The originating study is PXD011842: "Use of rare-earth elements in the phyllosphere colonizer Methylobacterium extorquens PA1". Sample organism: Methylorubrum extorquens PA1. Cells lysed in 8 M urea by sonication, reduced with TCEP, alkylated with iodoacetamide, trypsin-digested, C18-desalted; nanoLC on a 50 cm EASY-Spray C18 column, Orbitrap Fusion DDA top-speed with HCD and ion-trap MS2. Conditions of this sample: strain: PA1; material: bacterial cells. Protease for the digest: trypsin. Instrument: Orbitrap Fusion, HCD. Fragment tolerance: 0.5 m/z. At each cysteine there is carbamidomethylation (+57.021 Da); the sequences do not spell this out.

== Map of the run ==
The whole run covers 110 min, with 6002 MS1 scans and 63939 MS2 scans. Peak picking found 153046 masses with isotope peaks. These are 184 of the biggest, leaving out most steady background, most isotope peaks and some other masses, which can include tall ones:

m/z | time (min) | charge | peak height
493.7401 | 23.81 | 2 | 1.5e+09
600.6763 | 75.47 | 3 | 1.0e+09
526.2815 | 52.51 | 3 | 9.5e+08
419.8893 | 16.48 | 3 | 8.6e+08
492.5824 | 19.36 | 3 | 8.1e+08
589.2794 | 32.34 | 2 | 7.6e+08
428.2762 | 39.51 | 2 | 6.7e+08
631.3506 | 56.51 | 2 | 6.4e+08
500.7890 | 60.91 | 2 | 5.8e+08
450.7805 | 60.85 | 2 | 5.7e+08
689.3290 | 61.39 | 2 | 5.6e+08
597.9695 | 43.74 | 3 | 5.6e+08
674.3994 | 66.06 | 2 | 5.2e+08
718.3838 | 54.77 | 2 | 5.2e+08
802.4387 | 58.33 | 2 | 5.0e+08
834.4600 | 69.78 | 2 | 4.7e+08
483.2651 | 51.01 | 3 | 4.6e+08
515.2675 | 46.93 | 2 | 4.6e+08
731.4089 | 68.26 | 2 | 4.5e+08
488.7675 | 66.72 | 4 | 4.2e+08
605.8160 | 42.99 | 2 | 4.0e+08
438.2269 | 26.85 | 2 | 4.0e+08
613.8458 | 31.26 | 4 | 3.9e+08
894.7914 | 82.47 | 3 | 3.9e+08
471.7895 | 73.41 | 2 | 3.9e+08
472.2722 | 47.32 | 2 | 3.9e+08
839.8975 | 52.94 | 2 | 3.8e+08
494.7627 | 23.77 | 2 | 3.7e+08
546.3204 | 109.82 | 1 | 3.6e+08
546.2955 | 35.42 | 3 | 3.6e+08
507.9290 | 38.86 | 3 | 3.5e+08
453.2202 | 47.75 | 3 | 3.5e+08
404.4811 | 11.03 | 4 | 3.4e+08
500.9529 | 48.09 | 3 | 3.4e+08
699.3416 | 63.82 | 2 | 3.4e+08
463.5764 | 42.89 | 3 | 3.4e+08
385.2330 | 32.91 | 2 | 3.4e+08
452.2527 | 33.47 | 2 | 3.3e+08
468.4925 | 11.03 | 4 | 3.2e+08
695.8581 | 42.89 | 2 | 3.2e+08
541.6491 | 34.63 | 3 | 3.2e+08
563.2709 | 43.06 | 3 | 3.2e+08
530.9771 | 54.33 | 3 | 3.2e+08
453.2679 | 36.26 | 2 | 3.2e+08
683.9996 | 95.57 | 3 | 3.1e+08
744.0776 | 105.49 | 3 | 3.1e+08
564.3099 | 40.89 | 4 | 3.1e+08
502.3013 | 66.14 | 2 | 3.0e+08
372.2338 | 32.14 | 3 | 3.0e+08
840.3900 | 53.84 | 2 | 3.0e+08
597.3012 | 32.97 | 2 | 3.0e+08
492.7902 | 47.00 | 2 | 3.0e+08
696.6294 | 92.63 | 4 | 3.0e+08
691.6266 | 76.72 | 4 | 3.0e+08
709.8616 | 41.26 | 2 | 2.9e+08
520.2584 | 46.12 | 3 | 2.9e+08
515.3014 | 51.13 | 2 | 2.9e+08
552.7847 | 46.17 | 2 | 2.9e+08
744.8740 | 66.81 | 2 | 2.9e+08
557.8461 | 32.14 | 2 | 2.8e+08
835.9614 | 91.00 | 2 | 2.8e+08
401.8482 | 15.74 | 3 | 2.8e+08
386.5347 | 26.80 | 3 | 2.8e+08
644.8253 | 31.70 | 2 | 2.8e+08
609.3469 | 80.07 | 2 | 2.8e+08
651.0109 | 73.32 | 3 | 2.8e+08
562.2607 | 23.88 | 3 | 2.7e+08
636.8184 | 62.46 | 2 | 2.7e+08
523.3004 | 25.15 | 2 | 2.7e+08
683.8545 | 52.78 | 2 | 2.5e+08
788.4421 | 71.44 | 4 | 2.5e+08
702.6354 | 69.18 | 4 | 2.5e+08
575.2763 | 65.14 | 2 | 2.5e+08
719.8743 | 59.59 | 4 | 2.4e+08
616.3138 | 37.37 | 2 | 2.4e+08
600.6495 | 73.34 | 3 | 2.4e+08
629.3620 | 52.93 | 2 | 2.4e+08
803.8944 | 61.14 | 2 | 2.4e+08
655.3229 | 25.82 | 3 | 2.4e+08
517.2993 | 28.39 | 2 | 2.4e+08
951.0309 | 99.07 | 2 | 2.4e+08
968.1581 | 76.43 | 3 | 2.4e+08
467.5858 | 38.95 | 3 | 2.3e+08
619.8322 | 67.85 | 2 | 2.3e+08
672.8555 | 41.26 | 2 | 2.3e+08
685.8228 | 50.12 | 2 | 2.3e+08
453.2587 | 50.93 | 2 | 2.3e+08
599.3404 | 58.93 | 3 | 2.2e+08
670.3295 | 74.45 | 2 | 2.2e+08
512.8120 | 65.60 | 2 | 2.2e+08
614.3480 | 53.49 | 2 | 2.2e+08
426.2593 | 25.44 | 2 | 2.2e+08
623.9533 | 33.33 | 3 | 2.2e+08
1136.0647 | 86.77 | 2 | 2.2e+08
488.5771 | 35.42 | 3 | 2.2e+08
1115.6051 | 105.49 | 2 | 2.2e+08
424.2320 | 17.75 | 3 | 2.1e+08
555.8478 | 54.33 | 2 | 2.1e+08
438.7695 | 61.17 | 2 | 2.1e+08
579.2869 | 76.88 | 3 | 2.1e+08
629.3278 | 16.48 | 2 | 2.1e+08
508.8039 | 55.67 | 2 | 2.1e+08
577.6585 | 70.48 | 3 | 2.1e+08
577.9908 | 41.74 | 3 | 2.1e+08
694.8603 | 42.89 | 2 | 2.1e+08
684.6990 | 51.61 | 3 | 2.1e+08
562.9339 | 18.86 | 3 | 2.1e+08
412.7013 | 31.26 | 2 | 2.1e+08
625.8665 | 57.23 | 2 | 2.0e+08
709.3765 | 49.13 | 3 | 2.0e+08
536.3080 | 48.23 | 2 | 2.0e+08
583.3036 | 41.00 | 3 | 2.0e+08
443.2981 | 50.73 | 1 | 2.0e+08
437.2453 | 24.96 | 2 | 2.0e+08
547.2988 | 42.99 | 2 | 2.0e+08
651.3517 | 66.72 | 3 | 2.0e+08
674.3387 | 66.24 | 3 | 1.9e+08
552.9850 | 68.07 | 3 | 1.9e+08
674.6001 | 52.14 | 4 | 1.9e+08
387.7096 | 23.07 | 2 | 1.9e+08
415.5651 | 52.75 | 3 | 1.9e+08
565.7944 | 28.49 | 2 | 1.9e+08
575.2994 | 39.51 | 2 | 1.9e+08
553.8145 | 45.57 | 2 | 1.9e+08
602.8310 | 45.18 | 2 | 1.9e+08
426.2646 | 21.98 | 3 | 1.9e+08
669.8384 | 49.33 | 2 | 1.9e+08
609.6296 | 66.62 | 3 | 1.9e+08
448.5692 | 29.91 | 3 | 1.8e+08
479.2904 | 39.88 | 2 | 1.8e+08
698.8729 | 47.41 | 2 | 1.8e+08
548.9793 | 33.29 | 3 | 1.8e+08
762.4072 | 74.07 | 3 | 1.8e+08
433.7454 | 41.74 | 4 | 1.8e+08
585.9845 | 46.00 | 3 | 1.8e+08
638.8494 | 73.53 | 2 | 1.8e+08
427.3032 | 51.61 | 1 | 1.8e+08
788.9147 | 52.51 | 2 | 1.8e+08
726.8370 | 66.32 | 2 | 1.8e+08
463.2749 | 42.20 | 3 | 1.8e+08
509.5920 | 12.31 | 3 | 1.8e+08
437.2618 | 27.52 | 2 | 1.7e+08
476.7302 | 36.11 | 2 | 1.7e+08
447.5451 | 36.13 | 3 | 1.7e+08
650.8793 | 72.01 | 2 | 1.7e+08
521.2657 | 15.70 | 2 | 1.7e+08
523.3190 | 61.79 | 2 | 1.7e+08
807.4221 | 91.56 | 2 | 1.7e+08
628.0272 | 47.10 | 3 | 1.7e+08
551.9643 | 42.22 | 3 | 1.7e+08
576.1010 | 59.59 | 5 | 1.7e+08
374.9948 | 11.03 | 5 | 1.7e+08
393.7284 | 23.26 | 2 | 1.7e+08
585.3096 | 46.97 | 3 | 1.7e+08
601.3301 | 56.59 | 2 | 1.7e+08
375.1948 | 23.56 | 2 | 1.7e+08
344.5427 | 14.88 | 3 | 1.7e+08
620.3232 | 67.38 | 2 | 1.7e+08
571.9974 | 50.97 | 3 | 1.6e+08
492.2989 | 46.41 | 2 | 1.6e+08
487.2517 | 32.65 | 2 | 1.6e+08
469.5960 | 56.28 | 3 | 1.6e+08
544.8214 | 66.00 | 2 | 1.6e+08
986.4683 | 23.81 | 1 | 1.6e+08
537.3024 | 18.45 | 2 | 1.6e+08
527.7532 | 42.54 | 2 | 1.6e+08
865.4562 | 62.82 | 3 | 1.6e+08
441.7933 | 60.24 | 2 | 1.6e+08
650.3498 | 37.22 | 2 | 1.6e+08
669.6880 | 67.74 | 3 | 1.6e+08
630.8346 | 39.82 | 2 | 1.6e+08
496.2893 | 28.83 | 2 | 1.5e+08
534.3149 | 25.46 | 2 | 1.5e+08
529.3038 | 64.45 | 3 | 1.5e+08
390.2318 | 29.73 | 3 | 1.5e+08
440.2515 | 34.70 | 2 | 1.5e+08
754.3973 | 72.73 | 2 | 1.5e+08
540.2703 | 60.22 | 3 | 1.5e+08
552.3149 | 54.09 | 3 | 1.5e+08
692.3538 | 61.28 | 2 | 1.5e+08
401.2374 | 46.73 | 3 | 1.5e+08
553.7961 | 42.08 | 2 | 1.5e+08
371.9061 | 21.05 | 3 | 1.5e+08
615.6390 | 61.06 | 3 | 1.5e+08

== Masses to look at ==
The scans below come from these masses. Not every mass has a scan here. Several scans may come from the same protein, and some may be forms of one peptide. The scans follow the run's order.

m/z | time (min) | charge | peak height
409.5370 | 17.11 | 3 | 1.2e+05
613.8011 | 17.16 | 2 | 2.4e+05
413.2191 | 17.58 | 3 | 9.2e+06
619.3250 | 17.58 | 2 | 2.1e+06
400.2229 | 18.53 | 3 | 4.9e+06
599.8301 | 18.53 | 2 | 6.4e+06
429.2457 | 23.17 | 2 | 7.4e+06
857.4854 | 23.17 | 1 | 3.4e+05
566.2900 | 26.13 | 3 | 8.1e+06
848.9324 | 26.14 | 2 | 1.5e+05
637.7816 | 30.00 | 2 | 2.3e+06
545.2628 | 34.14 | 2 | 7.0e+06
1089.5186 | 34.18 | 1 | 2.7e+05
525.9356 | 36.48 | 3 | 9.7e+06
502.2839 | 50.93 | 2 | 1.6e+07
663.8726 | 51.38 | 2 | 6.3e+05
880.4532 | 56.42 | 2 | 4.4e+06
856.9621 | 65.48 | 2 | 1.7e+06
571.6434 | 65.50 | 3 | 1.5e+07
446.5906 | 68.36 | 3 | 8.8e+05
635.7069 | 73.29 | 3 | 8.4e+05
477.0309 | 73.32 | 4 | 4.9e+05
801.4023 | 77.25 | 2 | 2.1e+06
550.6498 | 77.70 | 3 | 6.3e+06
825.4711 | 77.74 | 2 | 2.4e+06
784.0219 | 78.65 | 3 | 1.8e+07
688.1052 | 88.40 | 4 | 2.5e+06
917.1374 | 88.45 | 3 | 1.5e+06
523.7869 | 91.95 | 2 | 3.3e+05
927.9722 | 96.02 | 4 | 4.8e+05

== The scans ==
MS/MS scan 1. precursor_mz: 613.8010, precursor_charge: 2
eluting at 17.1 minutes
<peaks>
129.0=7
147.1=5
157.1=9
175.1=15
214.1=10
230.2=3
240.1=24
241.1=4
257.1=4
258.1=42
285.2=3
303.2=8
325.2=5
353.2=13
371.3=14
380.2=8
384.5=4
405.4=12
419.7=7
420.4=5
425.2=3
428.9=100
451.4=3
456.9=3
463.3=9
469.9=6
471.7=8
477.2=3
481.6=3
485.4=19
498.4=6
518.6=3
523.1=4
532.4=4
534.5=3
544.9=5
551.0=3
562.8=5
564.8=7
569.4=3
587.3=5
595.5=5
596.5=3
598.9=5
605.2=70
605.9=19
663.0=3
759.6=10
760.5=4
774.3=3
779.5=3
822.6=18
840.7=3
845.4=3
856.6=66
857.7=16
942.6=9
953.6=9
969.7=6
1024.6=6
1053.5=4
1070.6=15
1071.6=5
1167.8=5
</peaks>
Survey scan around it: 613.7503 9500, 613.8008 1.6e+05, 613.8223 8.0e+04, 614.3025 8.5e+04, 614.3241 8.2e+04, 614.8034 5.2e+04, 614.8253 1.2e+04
Identified fragments:
175.1 y1
405.4 y3
534.5 y4
779.5 y7
942.6 y8
1070.6 y9
285.2 b2
822.6 b7
953.6 b8
157.1 y1-H2O
587.3 y5-H2O
1053.5 y9-NH3
420.4 a3
1024.6 a9
605.2 precursor-H2O 2+
1071.6 y9 isotope
ID: RQYSSAEMVR - almost certain
Source protein: Oxalate/formate MFS antiporter (BK022_12070, A0A1S1P0E9, Methylorubrum extorquens)

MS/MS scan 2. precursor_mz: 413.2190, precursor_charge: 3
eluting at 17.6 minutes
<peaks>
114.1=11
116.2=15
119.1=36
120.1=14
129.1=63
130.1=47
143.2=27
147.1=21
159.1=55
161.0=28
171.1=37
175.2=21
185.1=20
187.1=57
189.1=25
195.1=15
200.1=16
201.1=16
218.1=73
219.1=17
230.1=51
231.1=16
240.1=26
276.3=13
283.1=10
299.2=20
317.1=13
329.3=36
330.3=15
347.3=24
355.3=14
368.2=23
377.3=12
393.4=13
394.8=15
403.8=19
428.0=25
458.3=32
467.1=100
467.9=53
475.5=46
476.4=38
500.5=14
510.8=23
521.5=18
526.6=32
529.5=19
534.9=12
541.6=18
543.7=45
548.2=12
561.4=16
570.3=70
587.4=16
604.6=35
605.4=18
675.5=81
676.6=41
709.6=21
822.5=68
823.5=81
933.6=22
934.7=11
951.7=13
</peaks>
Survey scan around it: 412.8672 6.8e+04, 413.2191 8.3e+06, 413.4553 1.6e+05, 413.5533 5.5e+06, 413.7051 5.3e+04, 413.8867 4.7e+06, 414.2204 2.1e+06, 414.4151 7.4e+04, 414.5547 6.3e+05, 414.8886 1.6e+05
Identified fragments:
147.1 y1
218.1 y2
347.3 y3
475.5 y4
604.6 y5
675.5 y6
822.5 y7
526.6 y9 2+
187.1 b2
510.8 b9 2+
129.1 y1-H2O
159.1 a2
605.4 y5 isotope
676.6 y6 isotope
ID: VSTQFAEKEAK - almost certain
Source protein: Uncharacterized protein (TK0001_5286, A0A2N9AX07, Methylorubrum extorquens)

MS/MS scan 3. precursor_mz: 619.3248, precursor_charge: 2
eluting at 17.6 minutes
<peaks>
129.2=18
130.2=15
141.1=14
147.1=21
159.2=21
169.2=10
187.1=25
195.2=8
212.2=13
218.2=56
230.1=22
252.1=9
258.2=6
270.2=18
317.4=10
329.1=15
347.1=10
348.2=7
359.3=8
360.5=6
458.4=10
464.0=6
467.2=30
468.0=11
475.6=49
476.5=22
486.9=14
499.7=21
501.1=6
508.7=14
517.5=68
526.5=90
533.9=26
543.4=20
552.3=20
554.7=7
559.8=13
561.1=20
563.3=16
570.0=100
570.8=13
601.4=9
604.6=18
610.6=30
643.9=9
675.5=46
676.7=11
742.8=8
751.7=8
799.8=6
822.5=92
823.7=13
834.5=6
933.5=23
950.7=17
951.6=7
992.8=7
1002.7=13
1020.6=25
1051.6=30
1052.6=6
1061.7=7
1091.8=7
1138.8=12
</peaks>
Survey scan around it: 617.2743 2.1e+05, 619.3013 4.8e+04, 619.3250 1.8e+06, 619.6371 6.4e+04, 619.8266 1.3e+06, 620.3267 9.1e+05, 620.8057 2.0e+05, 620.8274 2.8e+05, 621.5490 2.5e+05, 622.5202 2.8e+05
The same neutral mass as scan 2, in a different charge state and at about the same time. The peaks in common include that scan's b2, y1, y2, y6, y7 and y9 2+.
Identified fragments:
147.1 y1
218.2 y2
675.5 y6
822.5 y7
950.7 y8
1051.6 y9
526.5 y9 2+
1138.8 y10
570.0 y10 2+
187.1 b2
563.3 b5
1020.6 b9
129.2 y1-H2O
458.4 y4-NH3
933.5 y8-NH3
517.5 y9-H2O 2+
169.2 b2-H2O
270.2 b3-H2O
159.2 a2
475.6 y8 2+ or y4
610.6 precursor-H2O 2+
676.7 y6 isotope
823.7 y7 isotope
951.6 y8 isotope
1052.6 y9 isotope
ID: VSTQFAEKEAK - almost certain
Source protein: Uncharacterized protein (TK0001_5286, A0A2N9AX07, Methylorubrum extorquens)

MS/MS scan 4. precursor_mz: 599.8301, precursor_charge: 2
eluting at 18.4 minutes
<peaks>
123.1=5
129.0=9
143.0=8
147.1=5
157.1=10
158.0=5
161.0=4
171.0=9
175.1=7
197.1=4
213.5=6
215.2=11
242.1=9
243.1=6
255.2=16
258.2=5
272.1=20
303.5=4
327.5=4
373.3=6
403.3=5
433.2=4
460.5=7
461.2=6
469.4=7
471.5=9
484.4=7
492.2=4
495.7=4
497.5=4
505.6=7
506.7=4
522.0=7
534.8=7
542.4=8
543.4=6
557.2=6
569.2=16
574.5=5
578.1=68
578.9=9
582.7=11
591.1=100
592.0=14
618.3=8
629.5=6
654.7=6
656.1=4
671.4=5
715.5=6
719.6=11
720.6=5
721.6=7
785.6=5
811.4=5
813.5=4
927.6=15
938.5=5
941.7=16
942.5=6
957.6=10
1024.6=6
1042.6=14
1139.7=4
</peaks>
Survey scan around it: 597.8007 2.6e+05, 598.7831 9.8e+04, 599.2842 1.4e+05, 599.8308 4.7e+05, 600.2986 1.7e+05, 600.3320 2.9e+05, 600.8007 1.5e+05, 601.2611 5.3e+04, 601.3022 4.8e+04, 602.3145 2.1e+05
Identified fragments:
175.1 y1
272.1 y2
373.3 y3
715.5 y6
941.7 y8
471.5 y8 2+
1042.6 y9
522.0 y9 2+
258.2 b2
484.4 b4
927.6 b8
157.1 y1-H2O
255.2 y2-NH3
469.4 y4-NH3
129.0 a1
591.1 precursor-H2O 2+
ID: RTPETQLTPR - almost certain
Source protein: Two component transcriptional regulator (mxcE, A0A2N9AJF2, Methylorubrum extorquens)

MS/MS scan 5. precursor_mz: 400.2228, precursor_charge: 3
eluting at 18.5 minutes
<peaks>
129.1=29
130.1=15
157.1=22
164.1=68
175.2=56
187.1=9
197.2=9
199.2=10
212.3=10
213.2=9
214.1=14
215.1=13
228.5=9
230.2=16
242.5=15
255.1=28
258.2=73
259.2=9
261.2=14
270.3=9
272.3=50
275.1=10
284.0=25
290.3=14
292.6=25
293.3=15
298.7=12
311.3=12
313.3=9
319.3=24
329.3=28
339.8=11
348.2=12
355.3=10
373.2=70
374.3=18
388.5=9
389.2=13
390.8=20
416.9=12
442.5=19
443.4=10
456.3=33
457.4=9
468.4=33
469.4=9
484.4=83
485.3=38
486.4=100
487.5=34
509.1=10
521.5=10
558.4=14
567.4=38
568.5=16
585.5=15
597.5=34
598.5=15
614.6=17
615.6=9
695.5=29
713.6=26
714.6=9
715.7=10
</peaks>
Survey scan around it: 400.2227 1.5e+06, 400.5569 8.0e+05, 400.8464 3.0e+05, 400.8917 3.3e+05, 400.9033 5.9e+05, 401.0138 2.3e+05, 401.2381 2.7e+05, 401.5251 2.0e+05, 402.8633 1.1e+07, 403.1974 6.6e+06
Same neutral mass as scan 4, in a different charge state and at about the same time. Shared peaks include that scan's b2, b4, y1, y2 and y3.
Identified fragments:
175.2 y1
272.3 y2
373.2 y3
486.4 y4
258.2 b2
355.3 b3
484.4 b4
293.3 b5 2+
374.3 y3 isotope
487.5 y4 isotope
ID: RTPETQLTPR - almost certain
Source protein: Two component transcriptional regulator (mxcE, A0A2N9AJF2, Methylorubrum extorquens)

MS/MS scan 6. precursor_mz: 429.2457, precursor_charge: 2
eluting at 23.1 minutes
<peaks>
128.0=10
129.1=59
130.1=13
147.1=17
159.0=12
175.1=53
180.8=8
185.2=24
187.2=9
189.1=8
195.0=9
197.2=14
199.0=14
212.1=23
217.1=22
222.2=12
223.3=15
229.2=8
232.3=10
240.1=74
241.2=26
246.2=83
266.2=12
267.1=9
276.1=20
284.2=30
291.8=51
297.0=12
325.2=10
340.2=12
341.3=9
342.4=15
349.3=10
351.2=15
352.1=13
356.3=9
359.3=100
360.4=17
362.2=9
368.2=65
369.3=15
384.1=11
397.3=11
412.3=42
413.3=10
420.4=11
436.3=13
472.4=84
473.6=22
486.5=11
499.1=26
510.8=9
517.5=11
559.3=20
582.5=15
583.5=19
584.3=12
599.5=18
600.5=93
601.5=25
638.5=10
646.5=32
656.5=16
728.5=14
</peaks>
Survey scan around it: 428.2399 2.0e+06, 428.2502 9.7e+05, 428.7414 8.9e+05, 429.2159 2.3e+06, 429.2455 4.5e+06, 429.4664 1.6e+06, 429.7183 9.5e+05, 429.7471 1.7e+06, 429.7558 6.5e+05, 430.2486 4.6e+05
Identified fragments:
175.1 y1
246.2 y2
359.3 y3
472.4 y4
600.5 y5
728.5 y6
240.1 b2-H2O
368.2 b3-H2O
420.4 precursor-H2O 2+
360.4 y3 isotope
473.6 y4 isotope
601.5 y5 isotope
ID: EQQILAR - almost certain
Source protein: Two component transcriptional regulator (mxcE, A0A2N9AJF2, Methylorubrum extorquens)

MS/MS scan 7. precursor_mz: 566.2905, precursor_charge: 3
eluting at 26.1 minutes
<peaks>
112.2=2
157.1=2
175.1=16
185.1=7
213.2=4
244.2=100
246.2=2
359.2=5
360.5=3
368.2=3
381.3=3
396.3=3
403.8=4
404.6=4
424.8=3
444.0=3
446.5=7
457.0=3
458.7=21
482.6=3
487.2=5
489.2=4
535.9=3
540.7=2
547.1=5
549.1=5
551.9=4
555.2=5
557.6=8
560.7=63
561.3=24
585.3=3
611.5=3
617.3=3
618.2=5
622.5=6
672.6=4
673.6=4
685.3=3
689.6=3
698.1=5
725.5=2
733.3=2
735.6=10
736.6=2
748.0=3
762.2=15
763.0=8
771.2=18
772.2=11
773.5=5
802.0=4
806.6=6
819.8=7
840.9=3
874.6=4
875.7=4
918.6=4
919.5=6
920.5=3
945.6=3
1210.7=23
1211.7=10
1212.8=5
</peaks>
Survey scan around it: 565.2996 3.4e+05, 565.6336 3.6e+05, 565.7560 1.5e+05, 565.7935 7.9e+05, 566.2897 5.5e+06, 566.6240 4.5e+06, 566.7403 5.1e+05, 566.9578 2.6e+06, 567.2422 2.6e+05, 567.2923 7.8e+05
Identified fragments:
175.1 y1
244.2 y4 2+
689.6 y6
771.2 y14 2+
622.5 b5
735.6 b6
806.6 b7
1210.7 b11
762.2 b14 2+ or y14-H2O 2+
560.7 precursor-H2O 3+
736.6 b6 isotope
1211.7 b11 isotope
ID: RFCSALATTSDGVRR - almost certain
Source protein: Uncharacterized protein (TK0001_5286, A0A2N9AX07, Methylorubrum extorquens)

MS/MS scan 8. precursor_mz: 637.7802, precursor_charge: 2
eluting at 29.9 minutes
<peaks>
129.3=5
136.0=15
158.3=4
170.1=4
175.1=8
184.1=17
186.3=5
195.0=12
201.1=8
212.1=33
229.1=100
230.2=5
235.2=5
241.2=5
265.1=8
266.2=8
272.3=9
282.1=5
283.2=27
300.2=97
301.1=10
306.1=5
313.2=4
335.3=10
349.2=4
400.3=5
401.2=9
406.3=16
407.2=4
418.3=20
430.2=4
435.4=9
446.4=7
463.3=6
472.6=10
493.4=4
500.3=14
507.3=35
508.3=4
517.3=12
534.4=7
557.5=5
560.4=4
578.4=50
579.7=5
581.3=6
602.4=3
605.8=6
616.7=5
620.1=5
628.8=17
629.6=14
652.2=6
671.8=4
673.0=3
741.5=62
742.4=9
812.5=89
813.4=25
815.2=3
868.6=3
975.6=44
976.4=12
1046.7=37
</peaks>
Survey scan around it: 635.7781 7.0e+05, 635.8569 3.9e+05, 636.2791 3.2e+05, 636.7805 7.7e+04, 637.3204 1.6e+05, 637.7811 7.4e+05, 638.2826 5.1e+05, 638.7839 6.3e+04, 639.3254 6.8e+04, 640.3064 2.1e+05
Identified fragments:
175.1 y1
335.3 y2
406.3 y3
507.3 y4
578.4 y5
741.5 y6
812.5 y7
975.6 y8
1046.7 y9
229.1 b2
300.2 b3
463.3 b4
534.4 b5
158.3 y1-NH3
560.4 y5-H2O
212.1 b2-NH3
283.2 b3-NH3
446.4 b4-NH3
517.3 b5-NH3
272.3 a3
435.4 a4
628.8 precursor-H2O 2+
136.0 Imm-Y
407.2 y3 isotope
508.3 y4 isotope
742.4 y6 isotope
813.4 y7 isotope
976.4 y8 isotope
ID: NNAYAYATACR - almost certain
Source protein: Uncharacterized protein (TK0001_5286, A0A2N9AX07, Methylorubrum extorquens)

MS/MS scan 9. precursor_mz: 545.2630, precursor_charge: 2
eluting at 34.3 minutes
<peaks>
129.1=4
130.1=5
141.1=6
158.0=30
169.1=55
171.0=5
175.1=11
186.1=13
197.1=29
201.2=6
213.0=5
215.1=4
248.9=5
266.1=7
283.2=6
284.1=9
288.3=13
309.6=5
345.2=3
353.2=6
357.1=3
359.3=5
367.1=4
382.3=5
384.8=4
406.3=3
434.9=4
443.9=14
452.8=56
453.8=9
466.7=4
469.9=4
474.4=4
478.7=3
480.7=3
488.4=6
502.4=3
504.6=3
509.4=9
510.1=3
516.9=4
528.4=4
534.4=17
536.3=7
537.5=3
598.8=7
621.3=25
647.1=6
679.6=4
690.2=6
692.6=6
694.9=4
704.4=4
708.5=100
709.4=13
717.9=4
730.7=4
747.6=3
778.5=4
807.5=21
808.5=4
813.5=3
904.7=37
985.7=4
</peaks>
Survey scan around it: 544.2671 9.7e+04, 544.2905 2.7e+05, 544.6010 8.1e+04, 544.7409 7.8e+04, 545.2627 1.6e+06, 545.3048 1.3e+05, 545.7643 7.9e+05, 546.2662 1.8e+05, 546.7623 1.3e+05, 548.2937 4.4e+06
Identified fragments:
175.1 y1
534.4 y4
621.3 y5
708.5 y6
807.5 y7
904.7 y8
452.8 y8 2+
186.1 b2
283.2 b3
382.3 b4
288.3 y2-H2O
443.9 y8-H2O 2+
169.1 b2-NH3
266.1 b3-NH3
158.0 a2 or y1-NH3
709.4 y6 isotope
808.5 y7 isotope
ID: NAPVSSPMMR - almost certain
Source protein: Two component transcriptional regulator (mxcE, A0A2N9AJF2, Methylorubrum extorquens)

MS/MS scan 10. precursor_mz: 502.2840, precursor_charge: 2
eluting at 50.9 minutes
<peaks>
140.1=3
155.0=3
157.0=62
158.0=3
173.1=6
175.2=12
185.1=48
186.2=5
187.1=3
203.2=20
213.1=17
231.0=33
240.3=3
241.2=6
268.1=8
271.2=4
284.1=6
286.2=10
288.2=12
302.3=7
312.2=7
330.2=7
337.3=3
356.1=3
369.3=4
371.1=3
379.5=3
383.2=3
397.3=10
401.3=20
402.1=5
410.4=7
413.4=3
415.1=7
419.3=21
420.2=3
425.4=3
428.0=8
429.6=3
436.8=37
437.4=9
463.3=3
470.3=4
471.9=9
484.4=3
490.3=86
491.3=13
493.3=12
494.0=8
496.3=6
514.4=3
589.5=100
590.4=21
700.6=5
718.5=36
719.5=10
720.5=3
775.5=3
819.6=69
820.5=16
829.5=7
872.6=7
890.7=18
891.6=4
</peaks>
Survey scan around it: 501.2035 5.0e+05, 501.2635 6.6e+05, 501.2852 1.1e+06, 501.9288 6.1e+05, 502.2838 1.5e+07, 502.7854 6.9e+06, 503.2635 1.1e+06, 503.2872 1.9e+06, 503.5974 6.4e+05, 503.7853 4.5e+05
Identified fragments:
175.2 y1
288.2 y2
419.3 y3
490.3 y4
589.5 y5
718.5 y6
819.6 y7
410.4 y7 2+
890.7 y8
185.1 b2
286.2 b3
514.4 b5
829.5 b8
271.2 y2-NH3
401.3 y3-H2O
872.6 y8-H2O
436.8 y8-H2O 2+
268.1 b3-H2O
397.3 b4-H2O
496.3 b5-H2O
493.3 precursor-H2O 2+
420.2 y3 isotope
491.3 y4 isotope
590.4 y5 isotope
719.5 y6 isotope
820.5 y7 isotope
891.6 y8 isotope
ID: LATEVAMLR - almost certain
Source protein: Two component transcriptional regulator (mxcE, A0A2N9AJF2, Methylorubrum extorquens)

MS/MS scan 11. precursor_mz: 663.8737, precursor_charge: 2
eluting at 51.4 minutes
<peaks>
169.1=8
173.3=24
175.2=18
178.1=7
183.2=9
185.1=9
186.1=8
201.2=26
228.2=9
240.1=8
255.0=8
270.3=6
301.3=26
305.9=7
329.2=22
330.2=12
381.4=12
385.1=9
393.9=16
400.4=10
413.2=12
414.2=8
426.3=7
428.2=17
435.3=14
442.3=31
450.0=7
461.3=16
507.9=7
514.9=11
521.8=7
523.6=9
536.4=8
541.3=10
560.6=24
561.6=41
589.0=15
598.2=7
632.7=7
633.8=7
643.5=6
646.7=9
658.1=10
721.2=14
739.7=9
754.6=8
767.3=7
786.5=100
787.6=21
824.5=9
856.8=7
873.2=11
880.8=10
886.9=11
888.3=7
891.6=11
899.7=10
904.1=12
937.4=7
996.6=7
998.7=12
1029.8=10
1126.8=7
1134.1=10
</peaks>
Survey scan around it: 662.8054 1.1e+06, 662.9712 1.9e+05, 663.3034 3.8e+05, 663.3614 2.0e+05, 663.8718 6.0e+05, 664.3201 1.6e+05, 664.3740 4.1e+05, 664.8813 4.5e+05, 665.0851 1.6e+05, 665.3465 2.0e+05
Identified fragments:
175.2 y1
461.3 y5
786.5 y8
393.9 y8 2+
998.7 y10
1126.8 y12
201.2 b2
329.2 b4
541.3 b6
183.2 b2-H2O
240.1 b3-H2O
173.3 a2
301.3 a4
996.6 a11
787.6 y8 isotope
ID: VTGAVIPEVGTAGR - almost certain
Source protein: DUF2268 domain-containing protein (BK022_14240, A0A1S1P4D5, Methylorubrum extorquens)

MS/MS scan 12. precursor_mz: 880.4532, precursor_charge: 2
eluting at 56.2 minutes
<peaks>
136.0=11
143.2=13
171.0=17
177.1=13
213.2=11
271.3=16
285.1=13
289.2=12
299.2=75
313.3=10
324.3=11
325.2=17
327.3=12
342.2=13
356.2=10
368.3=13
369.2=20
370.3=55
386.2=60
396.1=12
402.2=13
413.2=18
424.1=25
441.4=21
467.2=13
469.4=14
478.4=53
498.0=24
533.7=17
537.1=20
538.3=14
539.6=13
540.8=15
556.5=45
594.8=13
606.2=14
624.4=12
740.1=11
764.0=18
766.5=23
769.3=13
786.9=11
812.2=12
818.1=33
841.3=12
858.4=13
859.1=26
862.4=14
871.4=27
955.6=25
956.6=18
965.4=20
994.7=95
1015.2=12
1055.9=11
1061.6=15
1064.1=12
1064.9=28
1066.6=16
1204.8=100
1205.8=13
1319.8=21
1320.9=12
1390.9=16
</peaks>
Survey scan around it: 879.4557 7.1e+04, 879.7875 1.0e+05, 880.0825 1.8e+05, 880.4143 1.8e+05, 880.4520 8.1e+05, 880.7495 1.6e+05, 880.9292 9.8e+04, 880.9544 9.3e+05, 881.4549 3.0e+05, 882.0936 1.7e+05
Identified fragments:
769.3 y7
994.7 y10
498.0 y10 2+
1204.8 y12
1319.8 y13
1390.9 y14
171.0 b2
299.2 b3
370.3 b4
441.4 b5
556.5 b6
766.5 b8
1061.6 b12-NH3
143.2 a2
271.3 a3
342.2 a4
871.4 precursor-H2O 2+
136.0 Imm-Y
1205.8 y12 isotope
1320.9 y13 isotope
ID: AVQAADPLPGASAYSVSR - highly likely
Source protein: Oxalate/formate MFS antiporter (BK022_12070, A0A1S1P0E9, Methylorubrum extorquens)

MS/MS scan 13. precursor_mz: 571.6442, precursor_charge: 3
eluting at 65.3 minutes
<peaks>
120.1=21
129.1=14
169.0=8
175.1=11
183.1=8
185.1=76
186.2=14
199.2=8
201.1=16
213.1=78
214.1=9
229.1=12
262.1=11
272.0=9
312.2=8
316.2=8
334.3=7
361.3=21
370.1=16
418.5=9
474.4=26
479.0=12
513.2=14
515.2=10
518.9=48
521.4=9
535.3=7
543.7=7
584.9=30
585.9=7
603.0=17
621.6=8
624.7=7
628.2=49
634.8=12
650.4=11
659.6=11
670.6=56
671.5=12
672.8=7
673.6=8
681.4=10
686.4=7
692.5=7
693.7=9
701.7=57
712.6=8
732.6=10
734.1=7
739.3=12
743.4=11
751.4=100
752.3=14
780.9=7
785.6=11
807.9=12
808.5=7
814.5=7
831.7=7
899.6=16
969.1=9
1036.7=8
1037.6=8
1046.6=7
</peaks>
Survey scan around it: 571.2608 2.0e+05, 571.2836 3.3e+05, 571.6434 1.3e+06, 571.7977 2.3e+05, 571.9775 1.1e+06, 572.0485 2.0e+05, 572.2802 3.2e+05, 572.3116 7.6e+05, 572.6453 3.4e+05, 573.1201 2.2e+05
Identified fragments:
175.1 y1
361.3 y3
474.4 y4
670.6 y6
785.6 y7
899.6 y8
1036.7 y9
518.9 y9 2+
628.2 y11 2+
701.7 y12 2+
751.4 y13 2+
807.9 y14 2+
213.1 b2
312.2 b3
814.5 b7
692.5 y12-H2O 2+
185.1 a2
120.1 Imm-F
671.5 y6 isotope
ID: VLVFSMHNDPVIVSR - almost certain
Source protein: Two component transcriptional regulator (mxcE, A0A2N9AJF2, Methylorubrum extorquens)

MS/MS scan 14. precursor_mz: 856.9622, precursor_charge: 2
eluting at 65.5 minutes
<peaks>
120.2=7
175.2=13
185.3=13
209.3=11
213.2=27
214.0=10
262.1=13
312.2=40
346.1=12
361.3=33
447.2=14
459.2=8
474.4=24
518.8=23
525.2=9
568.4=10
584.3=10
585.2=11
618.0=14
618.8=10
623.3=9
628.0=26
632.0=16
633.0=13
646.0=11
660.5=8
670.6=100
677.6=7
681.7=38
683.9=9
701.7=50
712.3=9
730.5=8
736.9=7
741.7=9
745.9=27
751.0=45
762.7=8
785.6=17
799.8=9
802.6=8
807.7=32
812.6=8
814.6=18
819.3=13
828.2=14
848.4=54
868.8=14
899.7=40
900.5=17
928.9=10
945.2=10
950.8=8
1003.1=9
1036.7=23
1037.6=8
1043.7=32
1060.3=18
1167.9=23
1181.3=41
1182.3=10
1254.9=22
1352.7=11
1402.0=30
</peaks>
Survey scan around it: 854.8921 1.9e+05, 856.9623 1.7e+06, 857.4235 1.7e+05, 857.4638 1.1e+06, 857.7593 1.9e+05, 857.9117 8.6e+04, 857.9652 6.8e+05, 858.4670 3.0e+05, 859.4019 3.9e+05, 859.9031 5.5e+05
Same neutral mass as scan 13, at another charge and at about the same time. The peaks in common include that scan's y6, y7, y8, y9, y11 2+, y12 2+, y13 2+ and y14 2+.
Identified fragments:
175.2 y1
262.1 y2
361.3 y3
474.4 y4
670.6 y6
785.6 y7
899.7 y8
1036.7 y9
1167.9 y10
1254.9 y11
628.0 y11 2+
1402.0 y12
701.7 y12 2+
751.0 y13 2+
807.7 y14 2+
213.2 b2
312.2 b3
459.2 b4
677.6 b6
814.6 b7
1043.7 b9
1352.7 b12
185.3 a2
848.4 precursor-H2O 2+
120.2 Imm-F
900.5 y8 isotope
1037.6 y9 isotope
ID: VLVFSMHNDPVIVSR - almost certain
Source protein: Two component transcriptional regulator (mxcE, A0A2N9AJF2, Methylorubrum extorquens)

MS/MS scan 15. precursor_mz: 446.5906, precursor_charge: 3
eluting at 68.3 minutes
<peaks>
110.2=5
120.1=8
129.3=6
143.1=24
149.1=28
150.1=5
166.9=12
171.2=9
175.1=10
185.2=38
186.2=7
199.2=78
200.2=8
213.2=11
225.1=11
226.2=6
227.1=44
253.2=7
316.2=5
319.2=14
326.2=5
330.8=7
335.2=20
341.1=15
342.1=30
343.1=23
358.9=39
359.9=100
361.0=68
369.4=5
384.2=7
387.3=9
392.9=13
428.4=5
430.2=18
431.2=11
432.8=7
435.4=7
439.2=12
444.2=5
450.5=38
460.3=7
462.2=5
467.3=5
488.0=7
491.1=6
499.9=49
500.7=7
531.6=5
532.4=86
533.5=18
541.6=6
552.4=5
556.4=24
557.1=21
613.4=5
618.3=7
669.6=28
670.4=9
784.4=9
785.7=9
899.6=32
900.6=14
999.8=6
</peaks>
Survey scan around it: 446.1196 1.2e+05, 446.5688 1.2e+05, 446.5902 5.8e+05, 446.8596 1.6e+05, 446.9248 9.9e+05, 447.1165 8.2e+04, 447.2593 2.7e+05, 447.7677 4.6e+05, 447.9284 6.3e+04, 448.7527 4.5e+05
Identified fragments:
175.1 y1
435.4 y3
532.4 y4
784.4 y6
392.9 y6 2+
899.6 y7
450.5 y7 2+
499.9 y8 2+
556.4 y9 2+
227.1 b2
439.2 b4
199.2 a2
335.2 y5 2+ or b6 2+
669.6 y5 or b6
110.2 Imm-H
120.1 Imm-F
533.5 y4 isotope
900.6 y7 isotope
ID: LLIVDDHPLFR - almost certain
Source protein: Two-component response regulator (TK0001_1219, A0A2N9AKC9, Methylorubrum extorquens)

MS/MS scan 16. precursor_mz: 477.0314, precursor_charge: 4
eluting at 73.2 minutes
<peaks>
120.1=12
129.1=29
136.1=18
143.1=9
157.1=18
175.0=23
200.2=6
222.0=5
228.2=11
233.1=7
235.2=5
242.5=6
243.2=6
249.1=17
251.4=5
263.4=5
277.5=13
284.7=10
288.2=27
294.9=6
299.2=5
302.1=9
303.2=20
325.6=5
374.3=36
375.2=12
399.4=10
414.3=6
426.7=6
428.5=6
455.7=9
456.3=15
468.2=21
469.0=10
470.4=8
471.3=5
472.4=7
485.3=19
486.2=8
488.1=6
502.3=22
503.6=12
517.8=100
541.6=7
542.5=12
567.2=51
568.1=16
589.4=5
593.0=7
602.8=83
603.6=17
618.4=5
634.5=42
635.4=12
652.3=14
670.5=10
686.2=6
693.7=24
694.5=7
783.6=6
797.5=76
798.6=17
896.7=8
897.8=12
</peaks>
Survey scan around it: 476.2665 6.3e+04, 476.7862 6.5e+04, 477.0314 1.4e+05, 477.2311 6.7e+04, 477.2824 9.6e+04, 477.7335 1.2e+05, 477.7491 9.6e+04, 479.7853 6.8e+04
Identified fragments:
175.0 y1
303.2 y2
374.3 y3
502.3 y4
618.4 y11 2+
455.7 y12 3+
470.4 b4
670.5 b6
783.6 b7
896.7 b8
517.8 b9 2+
567.2 b10 2+
652.3 b12 2+
485.3 y4-NH3
693.7 b13-H2O 2+
228.2 a2
602.8 b11 2+ or y16 3+
375.2 y3 isotope
486.2 y4-NH3 isotope
ID: VRTLAELIHVAVTQAQR - almost certain
Source protein: Two component transcriptional regulator (mxcE, A0A2N9AJF2, Methylorubrum extorquens)

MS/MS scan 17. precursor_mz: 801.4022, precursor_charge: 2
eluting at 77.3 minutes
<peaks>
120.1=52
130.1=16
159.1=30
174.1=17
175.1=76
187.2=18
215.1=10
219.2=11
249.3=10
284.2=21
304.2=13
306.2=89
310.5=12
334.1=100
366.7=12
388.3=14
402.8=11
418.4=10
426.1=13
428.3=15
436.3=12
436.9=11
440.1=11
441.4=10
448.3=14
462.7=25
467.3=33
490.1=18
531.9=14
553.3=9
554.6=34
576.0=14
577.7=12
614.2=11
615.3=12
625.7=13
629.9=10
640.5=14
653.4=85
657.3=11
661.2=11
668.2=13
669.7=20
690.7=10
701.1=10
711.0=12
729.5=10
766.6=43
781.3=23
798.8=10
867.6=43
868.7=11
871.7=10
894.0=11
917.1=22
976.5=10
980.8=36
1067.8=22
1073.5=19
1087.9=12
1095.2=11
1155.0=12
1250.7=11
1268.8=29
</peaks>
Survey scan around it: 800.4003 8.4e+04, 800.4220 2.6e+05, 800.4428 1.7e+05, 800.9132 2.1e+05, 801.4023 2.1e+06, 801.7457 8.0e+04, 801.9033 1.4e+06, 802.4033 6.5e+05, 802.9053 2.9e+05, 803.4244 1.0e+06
Identified fragments:
175.1 y1
304.2 y2
467.3 y3
554.6 y4
653.4 y5
766.6 y6
867.6 y7
980.8 y8
1067.8 y9
1268.8 y11
334.1 b2
448.3 b3
1250.7 y11-H2O
306.2 a2
159.1 Imm-W
868.7 y7 isotope
ID: FWNSSLTIVSYER - almost certain
Source protein: Uncharacterized protein (TK0001_5286, A0A2N9AX07, Methylorubrum extorquens)

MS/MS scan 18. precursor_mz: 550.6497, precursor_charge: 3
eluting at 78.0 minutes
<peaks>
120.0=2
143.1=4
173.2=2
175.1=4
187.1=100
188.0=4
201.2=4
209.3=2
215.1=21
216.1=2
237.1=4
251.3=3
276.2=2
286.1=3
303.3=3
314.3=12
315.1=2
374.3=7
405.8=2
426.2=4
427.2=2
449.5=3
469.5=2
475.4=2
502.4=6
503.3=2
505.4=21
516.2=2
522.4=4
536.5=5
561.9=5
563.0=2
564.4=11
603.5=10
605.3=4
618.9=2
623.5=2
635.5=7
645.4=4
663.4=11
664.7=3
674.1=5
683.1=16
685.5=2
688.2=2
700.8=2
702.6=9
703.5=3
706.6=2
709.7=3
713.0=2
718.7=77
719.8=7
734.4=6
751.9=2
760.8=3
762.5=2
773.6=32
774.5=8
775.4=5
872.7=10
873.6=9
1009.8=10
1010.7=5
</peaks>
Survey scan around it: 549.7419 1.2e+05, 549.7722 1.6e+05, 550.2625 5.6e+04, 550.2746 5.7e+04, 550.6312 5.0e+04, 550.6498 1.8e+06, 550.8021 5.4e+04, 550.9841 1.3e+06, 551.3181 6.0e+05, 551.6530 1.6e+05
Compared with scan 16, this peptide measures about 255.17 Da lighter. Recurring here: scan 16's y2, y3 and y4. Shifted by that mass: that scan's b4 to 215.1 (b2 here).
Identified fragments:
303.3 y2
374.3 y3
502.4 y4
603.5 y5
702.6 y6
773.6 y7
872.7 y8
1009.8 y9
505.4 y9 2+
561.9 y10 2+
683.1 y12 2+
718.7 y13 2+
215.1 b2
685.5 y6-NH3
623.5 b6-H2O
503.3 y4 isotope
703.5 y6 isotope
774.5 y7 isotope
1010.7 y9 isotope
ID: TLAELIHVAVTQAQR - almost certain
Source protein: Two component transcriptional regulator (mxcE, A0A2N9AJF2, Methylorubrum extorquens)

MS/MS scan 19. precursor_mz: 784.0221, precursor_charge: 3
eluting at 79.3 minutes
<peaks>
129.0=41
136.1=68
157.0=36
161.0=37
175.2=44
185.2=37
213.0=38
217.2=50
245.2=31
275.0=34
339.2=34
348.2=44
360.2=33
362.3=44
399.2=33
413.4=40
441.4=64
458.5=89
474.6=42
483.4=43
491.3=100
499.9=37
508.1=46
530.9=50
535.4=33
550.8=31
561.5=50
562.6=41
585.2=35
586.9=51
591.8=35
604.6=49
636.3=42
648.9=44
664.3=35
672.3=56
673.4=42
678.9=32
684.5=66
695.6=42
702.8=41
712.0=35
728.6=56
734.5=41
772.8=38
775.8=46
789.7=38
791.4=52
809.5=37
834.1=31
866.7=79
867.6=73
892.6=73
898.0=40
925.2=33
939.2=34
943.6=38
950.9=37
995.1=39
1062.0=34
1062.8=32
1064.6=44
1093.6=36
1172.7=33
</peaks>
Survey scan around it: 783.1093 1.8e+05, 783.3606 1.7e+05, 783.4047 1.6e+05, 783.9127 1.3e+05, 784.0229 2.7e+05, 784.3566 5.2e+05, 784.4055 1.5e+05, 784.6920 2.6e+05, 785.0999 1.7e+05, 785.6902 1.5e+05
Identified fragments: none
ID: no confident match

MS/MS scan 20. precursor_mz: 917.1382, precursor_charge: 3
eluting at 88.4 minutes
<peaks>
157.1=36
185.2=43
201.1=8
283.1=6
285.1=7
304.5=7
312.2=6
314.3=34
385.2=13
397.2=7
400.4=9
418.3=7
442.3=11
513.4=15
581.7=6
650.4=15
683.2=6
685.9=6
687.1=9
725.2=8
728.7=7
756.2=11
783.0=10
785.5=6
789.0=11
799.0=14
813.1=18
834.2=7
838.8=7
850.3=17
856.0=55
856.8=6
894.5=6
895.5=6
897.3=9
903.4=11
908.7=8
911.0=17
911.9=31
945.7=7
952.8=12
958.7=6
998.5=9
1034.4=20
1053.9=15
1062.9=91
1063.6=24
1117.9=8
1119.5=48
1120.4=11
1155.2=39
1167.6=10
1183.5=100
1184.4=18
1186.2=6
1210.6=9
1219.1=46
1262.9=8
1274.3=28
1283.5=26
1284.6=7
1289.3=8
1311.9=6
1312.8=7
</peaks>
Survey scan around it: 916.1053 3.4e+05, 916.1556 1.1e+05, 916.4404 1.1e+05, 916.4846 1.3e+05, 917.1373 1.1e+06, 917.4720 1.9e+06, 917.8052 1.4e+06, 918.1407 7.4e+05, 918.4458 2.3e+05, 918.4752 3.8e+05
Identified fragments:
650.4 y5
725.2 y12 2+
903.4 y15 2+
952.8 y16 2+
1034.4 y17 2+
1062.9 y18 2+
1119.5 y19 2+
1183.5 y21 2+
1219.1 y22 2+
813.1 y22 3+
1283.5 y23 2+
185.2 b2
314.3 b3
385.2 b4
442.3 b5
513.4 b6
945.7 b10
799.0 b16 2+
856.0 b17 2+
1274.3 y23-H2O 2+
157.1 y1-H2O or a2
ID: ALEAGALGYVLKDHASNELFQAFER - almost certain
Source protein: Two component transcriptional regulator (mxcE, A0A2N9AJF2, Methylorubrum extorquens)

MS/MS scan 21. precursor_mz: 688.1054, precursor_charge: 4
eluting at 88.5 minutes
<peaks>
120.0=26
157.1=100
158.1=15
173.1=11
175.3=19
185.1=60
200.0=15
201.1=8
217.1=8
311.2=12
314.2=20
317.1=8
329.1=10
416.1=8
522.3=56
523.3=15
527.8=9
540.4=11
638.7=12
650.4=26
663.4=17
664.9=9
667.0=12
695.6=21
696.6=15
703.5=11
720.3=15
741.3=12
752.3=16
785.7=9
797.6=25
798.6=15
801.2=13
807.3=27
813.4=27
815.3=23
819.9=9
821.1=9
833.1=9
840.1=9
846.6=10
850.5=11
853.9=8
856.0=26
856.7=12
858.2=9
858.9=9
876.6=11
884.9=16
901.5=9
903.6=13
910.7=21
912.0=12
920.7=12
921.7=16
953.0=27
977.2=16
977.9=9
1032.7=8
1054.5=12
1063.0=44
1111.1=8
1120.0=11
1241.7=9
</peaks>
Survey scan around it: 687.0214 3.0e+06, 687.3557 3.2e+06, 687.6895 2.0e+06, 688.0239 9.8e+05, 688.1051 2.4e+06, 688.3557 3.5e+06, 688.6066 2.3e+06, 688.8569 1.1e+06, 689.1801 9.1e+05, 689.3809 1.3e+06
The same neutral mass as scan 20, in a different charge state and at about the same time. Shared peaks include that scan's b2, b3, y5 and y18 2+.
Identified fragments:
175.3 y1
522.3 y4
650.4 y5
797.6 y6
910.7 y7
1063.0 y18 2+
185.1 b2
314.2 b3
720.3 b14 2+
920.7 b18 2+
977.2 b19 2+
157.1 a2 or y1-H2O
846.6 y14 2+ or b9
856.0 b17 2+ or y23 3+
120.0 Imm-F
523.3 y4 isotope
798.6 y6 isotope
ID: ALEAGALGYVLKDHASNELFQAFER - almost certain
Source protein: Two component transcriptional regulator (mxcE, A0A2N9AJF2, Methylorubrum extorquens)

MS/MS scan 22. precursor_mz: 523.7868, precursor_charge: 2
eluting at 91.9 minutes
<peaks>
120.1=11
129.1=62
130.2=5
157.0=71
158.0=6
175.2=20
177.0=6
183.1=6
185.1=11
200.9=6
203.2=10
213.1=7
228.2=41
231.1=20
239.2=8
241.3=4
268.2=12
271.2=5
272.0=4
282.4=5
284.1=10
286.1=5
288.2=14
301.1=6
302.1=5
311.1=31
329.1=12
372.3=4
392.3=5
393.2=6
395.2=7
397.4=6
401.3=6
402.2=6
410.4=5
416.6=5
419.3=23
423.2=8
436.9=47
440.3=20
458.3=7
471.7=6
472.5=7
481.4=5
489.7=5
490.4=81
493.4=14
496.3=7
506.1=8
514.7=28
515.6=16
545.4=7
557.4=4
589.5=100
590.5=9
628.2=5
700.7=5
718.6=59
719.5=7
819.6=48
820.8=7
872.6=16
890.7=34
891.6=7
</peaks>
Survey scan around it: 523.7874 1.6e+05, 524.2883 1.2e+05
Against scan 10, the neutral mass is about 43.01 Da heavier. Recurring here: scan 10's y2, y3, y4, y5, y6, y7, y7 2+ and y8. Shifted by that mass: scan 10's b2 to 228.2, b3 to 329.1, b5 to 557.4, b8 to 872.6.
Identified fragments:
175.2 y1
288.2 y2
419.3 y3
490.4 y4
589.5 y5
718.6 y6
819.6 y7
410.4 y7 2+
890.7 y8
157.0 b1
228.2 b2
329.1 b3
458.3 b4
557.4 b5
628.2 b6
872.6 b8
271.2 y2-NH3
311.1 b3-H2O
440.3 b4-H2O
129.1 a1
514.7 precursor-H2O 2+
590.5 y5 isotope
719.5 y6 isotope
820.8 y7 isotope
891.6 y8 isotope
ID: (+43.01)-LATEVAMLR - highly likely
Source protein: Two component transcriptional regulator (mxcE, A0A2N9AJF2, Methylorubrum extorquens)

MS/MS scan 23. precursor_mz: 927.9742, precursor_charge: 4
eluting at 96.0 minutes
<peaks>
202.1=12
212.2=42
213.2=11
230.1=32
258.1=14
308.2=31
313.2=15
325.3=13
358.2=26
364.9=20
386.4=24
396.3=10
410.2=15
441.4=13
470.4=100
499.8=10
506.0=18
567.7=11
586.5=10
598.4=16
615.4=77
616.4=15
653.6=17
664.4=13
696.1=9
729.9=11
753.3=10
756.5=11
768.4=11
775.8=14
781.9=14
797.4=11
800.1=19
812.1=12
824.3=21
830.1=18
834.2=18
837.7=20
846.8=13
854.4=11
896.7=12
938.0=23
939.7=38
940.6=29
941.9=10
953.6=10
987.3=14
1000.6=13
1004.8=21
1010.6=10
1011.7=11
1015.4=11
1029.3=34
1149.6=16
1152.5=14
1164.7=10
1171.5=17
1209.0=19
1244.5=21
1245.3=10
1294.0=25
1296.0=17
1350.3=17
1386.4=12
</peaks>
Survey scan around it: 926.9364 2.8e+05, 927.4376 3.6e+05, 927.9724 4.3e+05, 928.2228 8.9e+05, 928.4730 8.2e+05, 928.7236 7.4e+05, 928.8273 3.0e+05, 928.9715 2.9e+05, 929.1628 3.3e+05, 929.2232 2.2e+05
Identified fragments: none
ID: no peptide assigned

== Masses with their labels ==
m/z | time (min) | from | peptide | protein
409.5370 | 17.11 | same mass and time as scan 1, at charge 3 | RQYSSAEMVR | Oxalate/formate MFS antiporter (A0A1S1P0E9)
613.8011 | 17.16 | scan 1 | RQYSSAEMVR | Oxalate/formate MFS antiporter (A0A1S1P0E9)
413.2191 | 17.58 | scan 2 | VSTQFAEKEAK | Uncharacterized protein (A0A2N9AX07)
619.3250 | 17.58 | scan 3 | VSTQFAEKEAK | Uncharacterized protein (A0A2N9AX07)
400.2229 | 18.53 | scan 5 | RTPETQLTPR | mxcE
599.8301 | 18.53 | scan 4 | RTPETQLTPR | mxcE
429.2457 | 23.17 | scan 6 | EQQILAR | mxcE
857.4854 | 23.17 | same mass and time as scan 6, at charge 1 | EQQILAR | mxcE
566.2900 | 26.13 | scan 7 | RFCSALATTSDGVRR | Uncharacterized protein (A0A2N9AX07)
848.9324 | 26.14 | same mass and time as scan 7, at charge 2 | RFCSALATTSDGVRR | Uncharacterized protein (A0A2N9AX07)
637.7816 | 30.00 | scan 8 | NNAYAYATACR | Uncharacterized protein (A0A2N9AX07)
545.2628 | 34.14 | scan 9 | NAPVSSPMMR | mxcE
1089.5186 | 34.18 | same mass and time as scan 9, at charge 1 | NAPVSSPMMR | mxcE
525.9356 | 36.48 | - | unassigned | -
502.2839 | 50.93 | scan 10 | LATEVAMLR | mxcE
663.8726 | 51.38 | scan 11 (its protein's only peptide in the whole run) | VTGAVIPEVGTAGR | DUF2268 domain-containing protein (A0A1S1P4D5) (rests on one peptide)
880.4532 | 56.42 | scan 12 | AVQAADPLPGASAYSVSR | Oxalate/formate MFS antiporter (A0A1S1P0E9)
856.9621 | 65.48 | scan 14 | VLVFSMHNDPVIVSR | mxcE
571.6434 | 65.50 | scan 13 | VLVFSMHNDPVIVSR | mxcE
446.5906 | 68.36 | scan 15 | LLIVDDHPLFR | Two-component response regulator (A0A2N9AKC9)
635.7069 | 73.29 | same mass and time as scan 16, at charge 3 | VRTLAELIHVAVTQAQR | mxcE
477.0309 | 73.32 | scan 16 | VRTLAELIHVAVTQAQR | mxcE
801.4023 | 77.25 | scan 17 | FWNSSLTIVSYER | Uncharacterized protein (A0A2N9AX07)
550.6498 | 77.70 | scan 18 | TLAELIHVAVTQAQR | mxcE
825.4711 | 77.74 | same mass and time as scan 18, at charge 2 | TLAELIHVAVTQAQR | mxcE
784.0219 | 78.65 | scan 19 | unassigned | -
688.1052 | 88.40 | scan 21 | ALEAGALGYVLKDHASNELFQAFER | mxcE
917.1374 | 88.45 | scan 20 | ALEAGALGYVLKDHASNELFQAFER | mxcE
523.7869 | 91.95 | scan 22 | (+43.01)-LATEVAMLR | mxcE
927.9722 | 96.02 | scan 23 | unassigned | -

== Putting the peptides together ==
- Scans 1 and 12: 2 peptides of Oxalate/formate MFS antiporter (BK022_12070, A0A1S1P0E9, Methylorubrum extorquens). These scans cover residues 2-19 and 227-236 of its 436 residues.
- Scans 2, 3, 7, 8 and 17: 4 peptides of Uncharacterized protein (TK0001_5286, A0A2N9AX07, Methylorubrum extorquens). These scans cover residues 58-81, 98-112 and 141-151 of its 155 residues.
- Scans 4, 5, 6, 9, 10, 13, 14, 16, 18, 20, 21 and 22: 8 peptides of Two component transcriptional regulator (mxcE, A0A2N9AJF2, Methylorubrum extorquens). These scans cover residues 2-11, 97-136, 148-156, 161-177 and 211-227 of its 229 residues.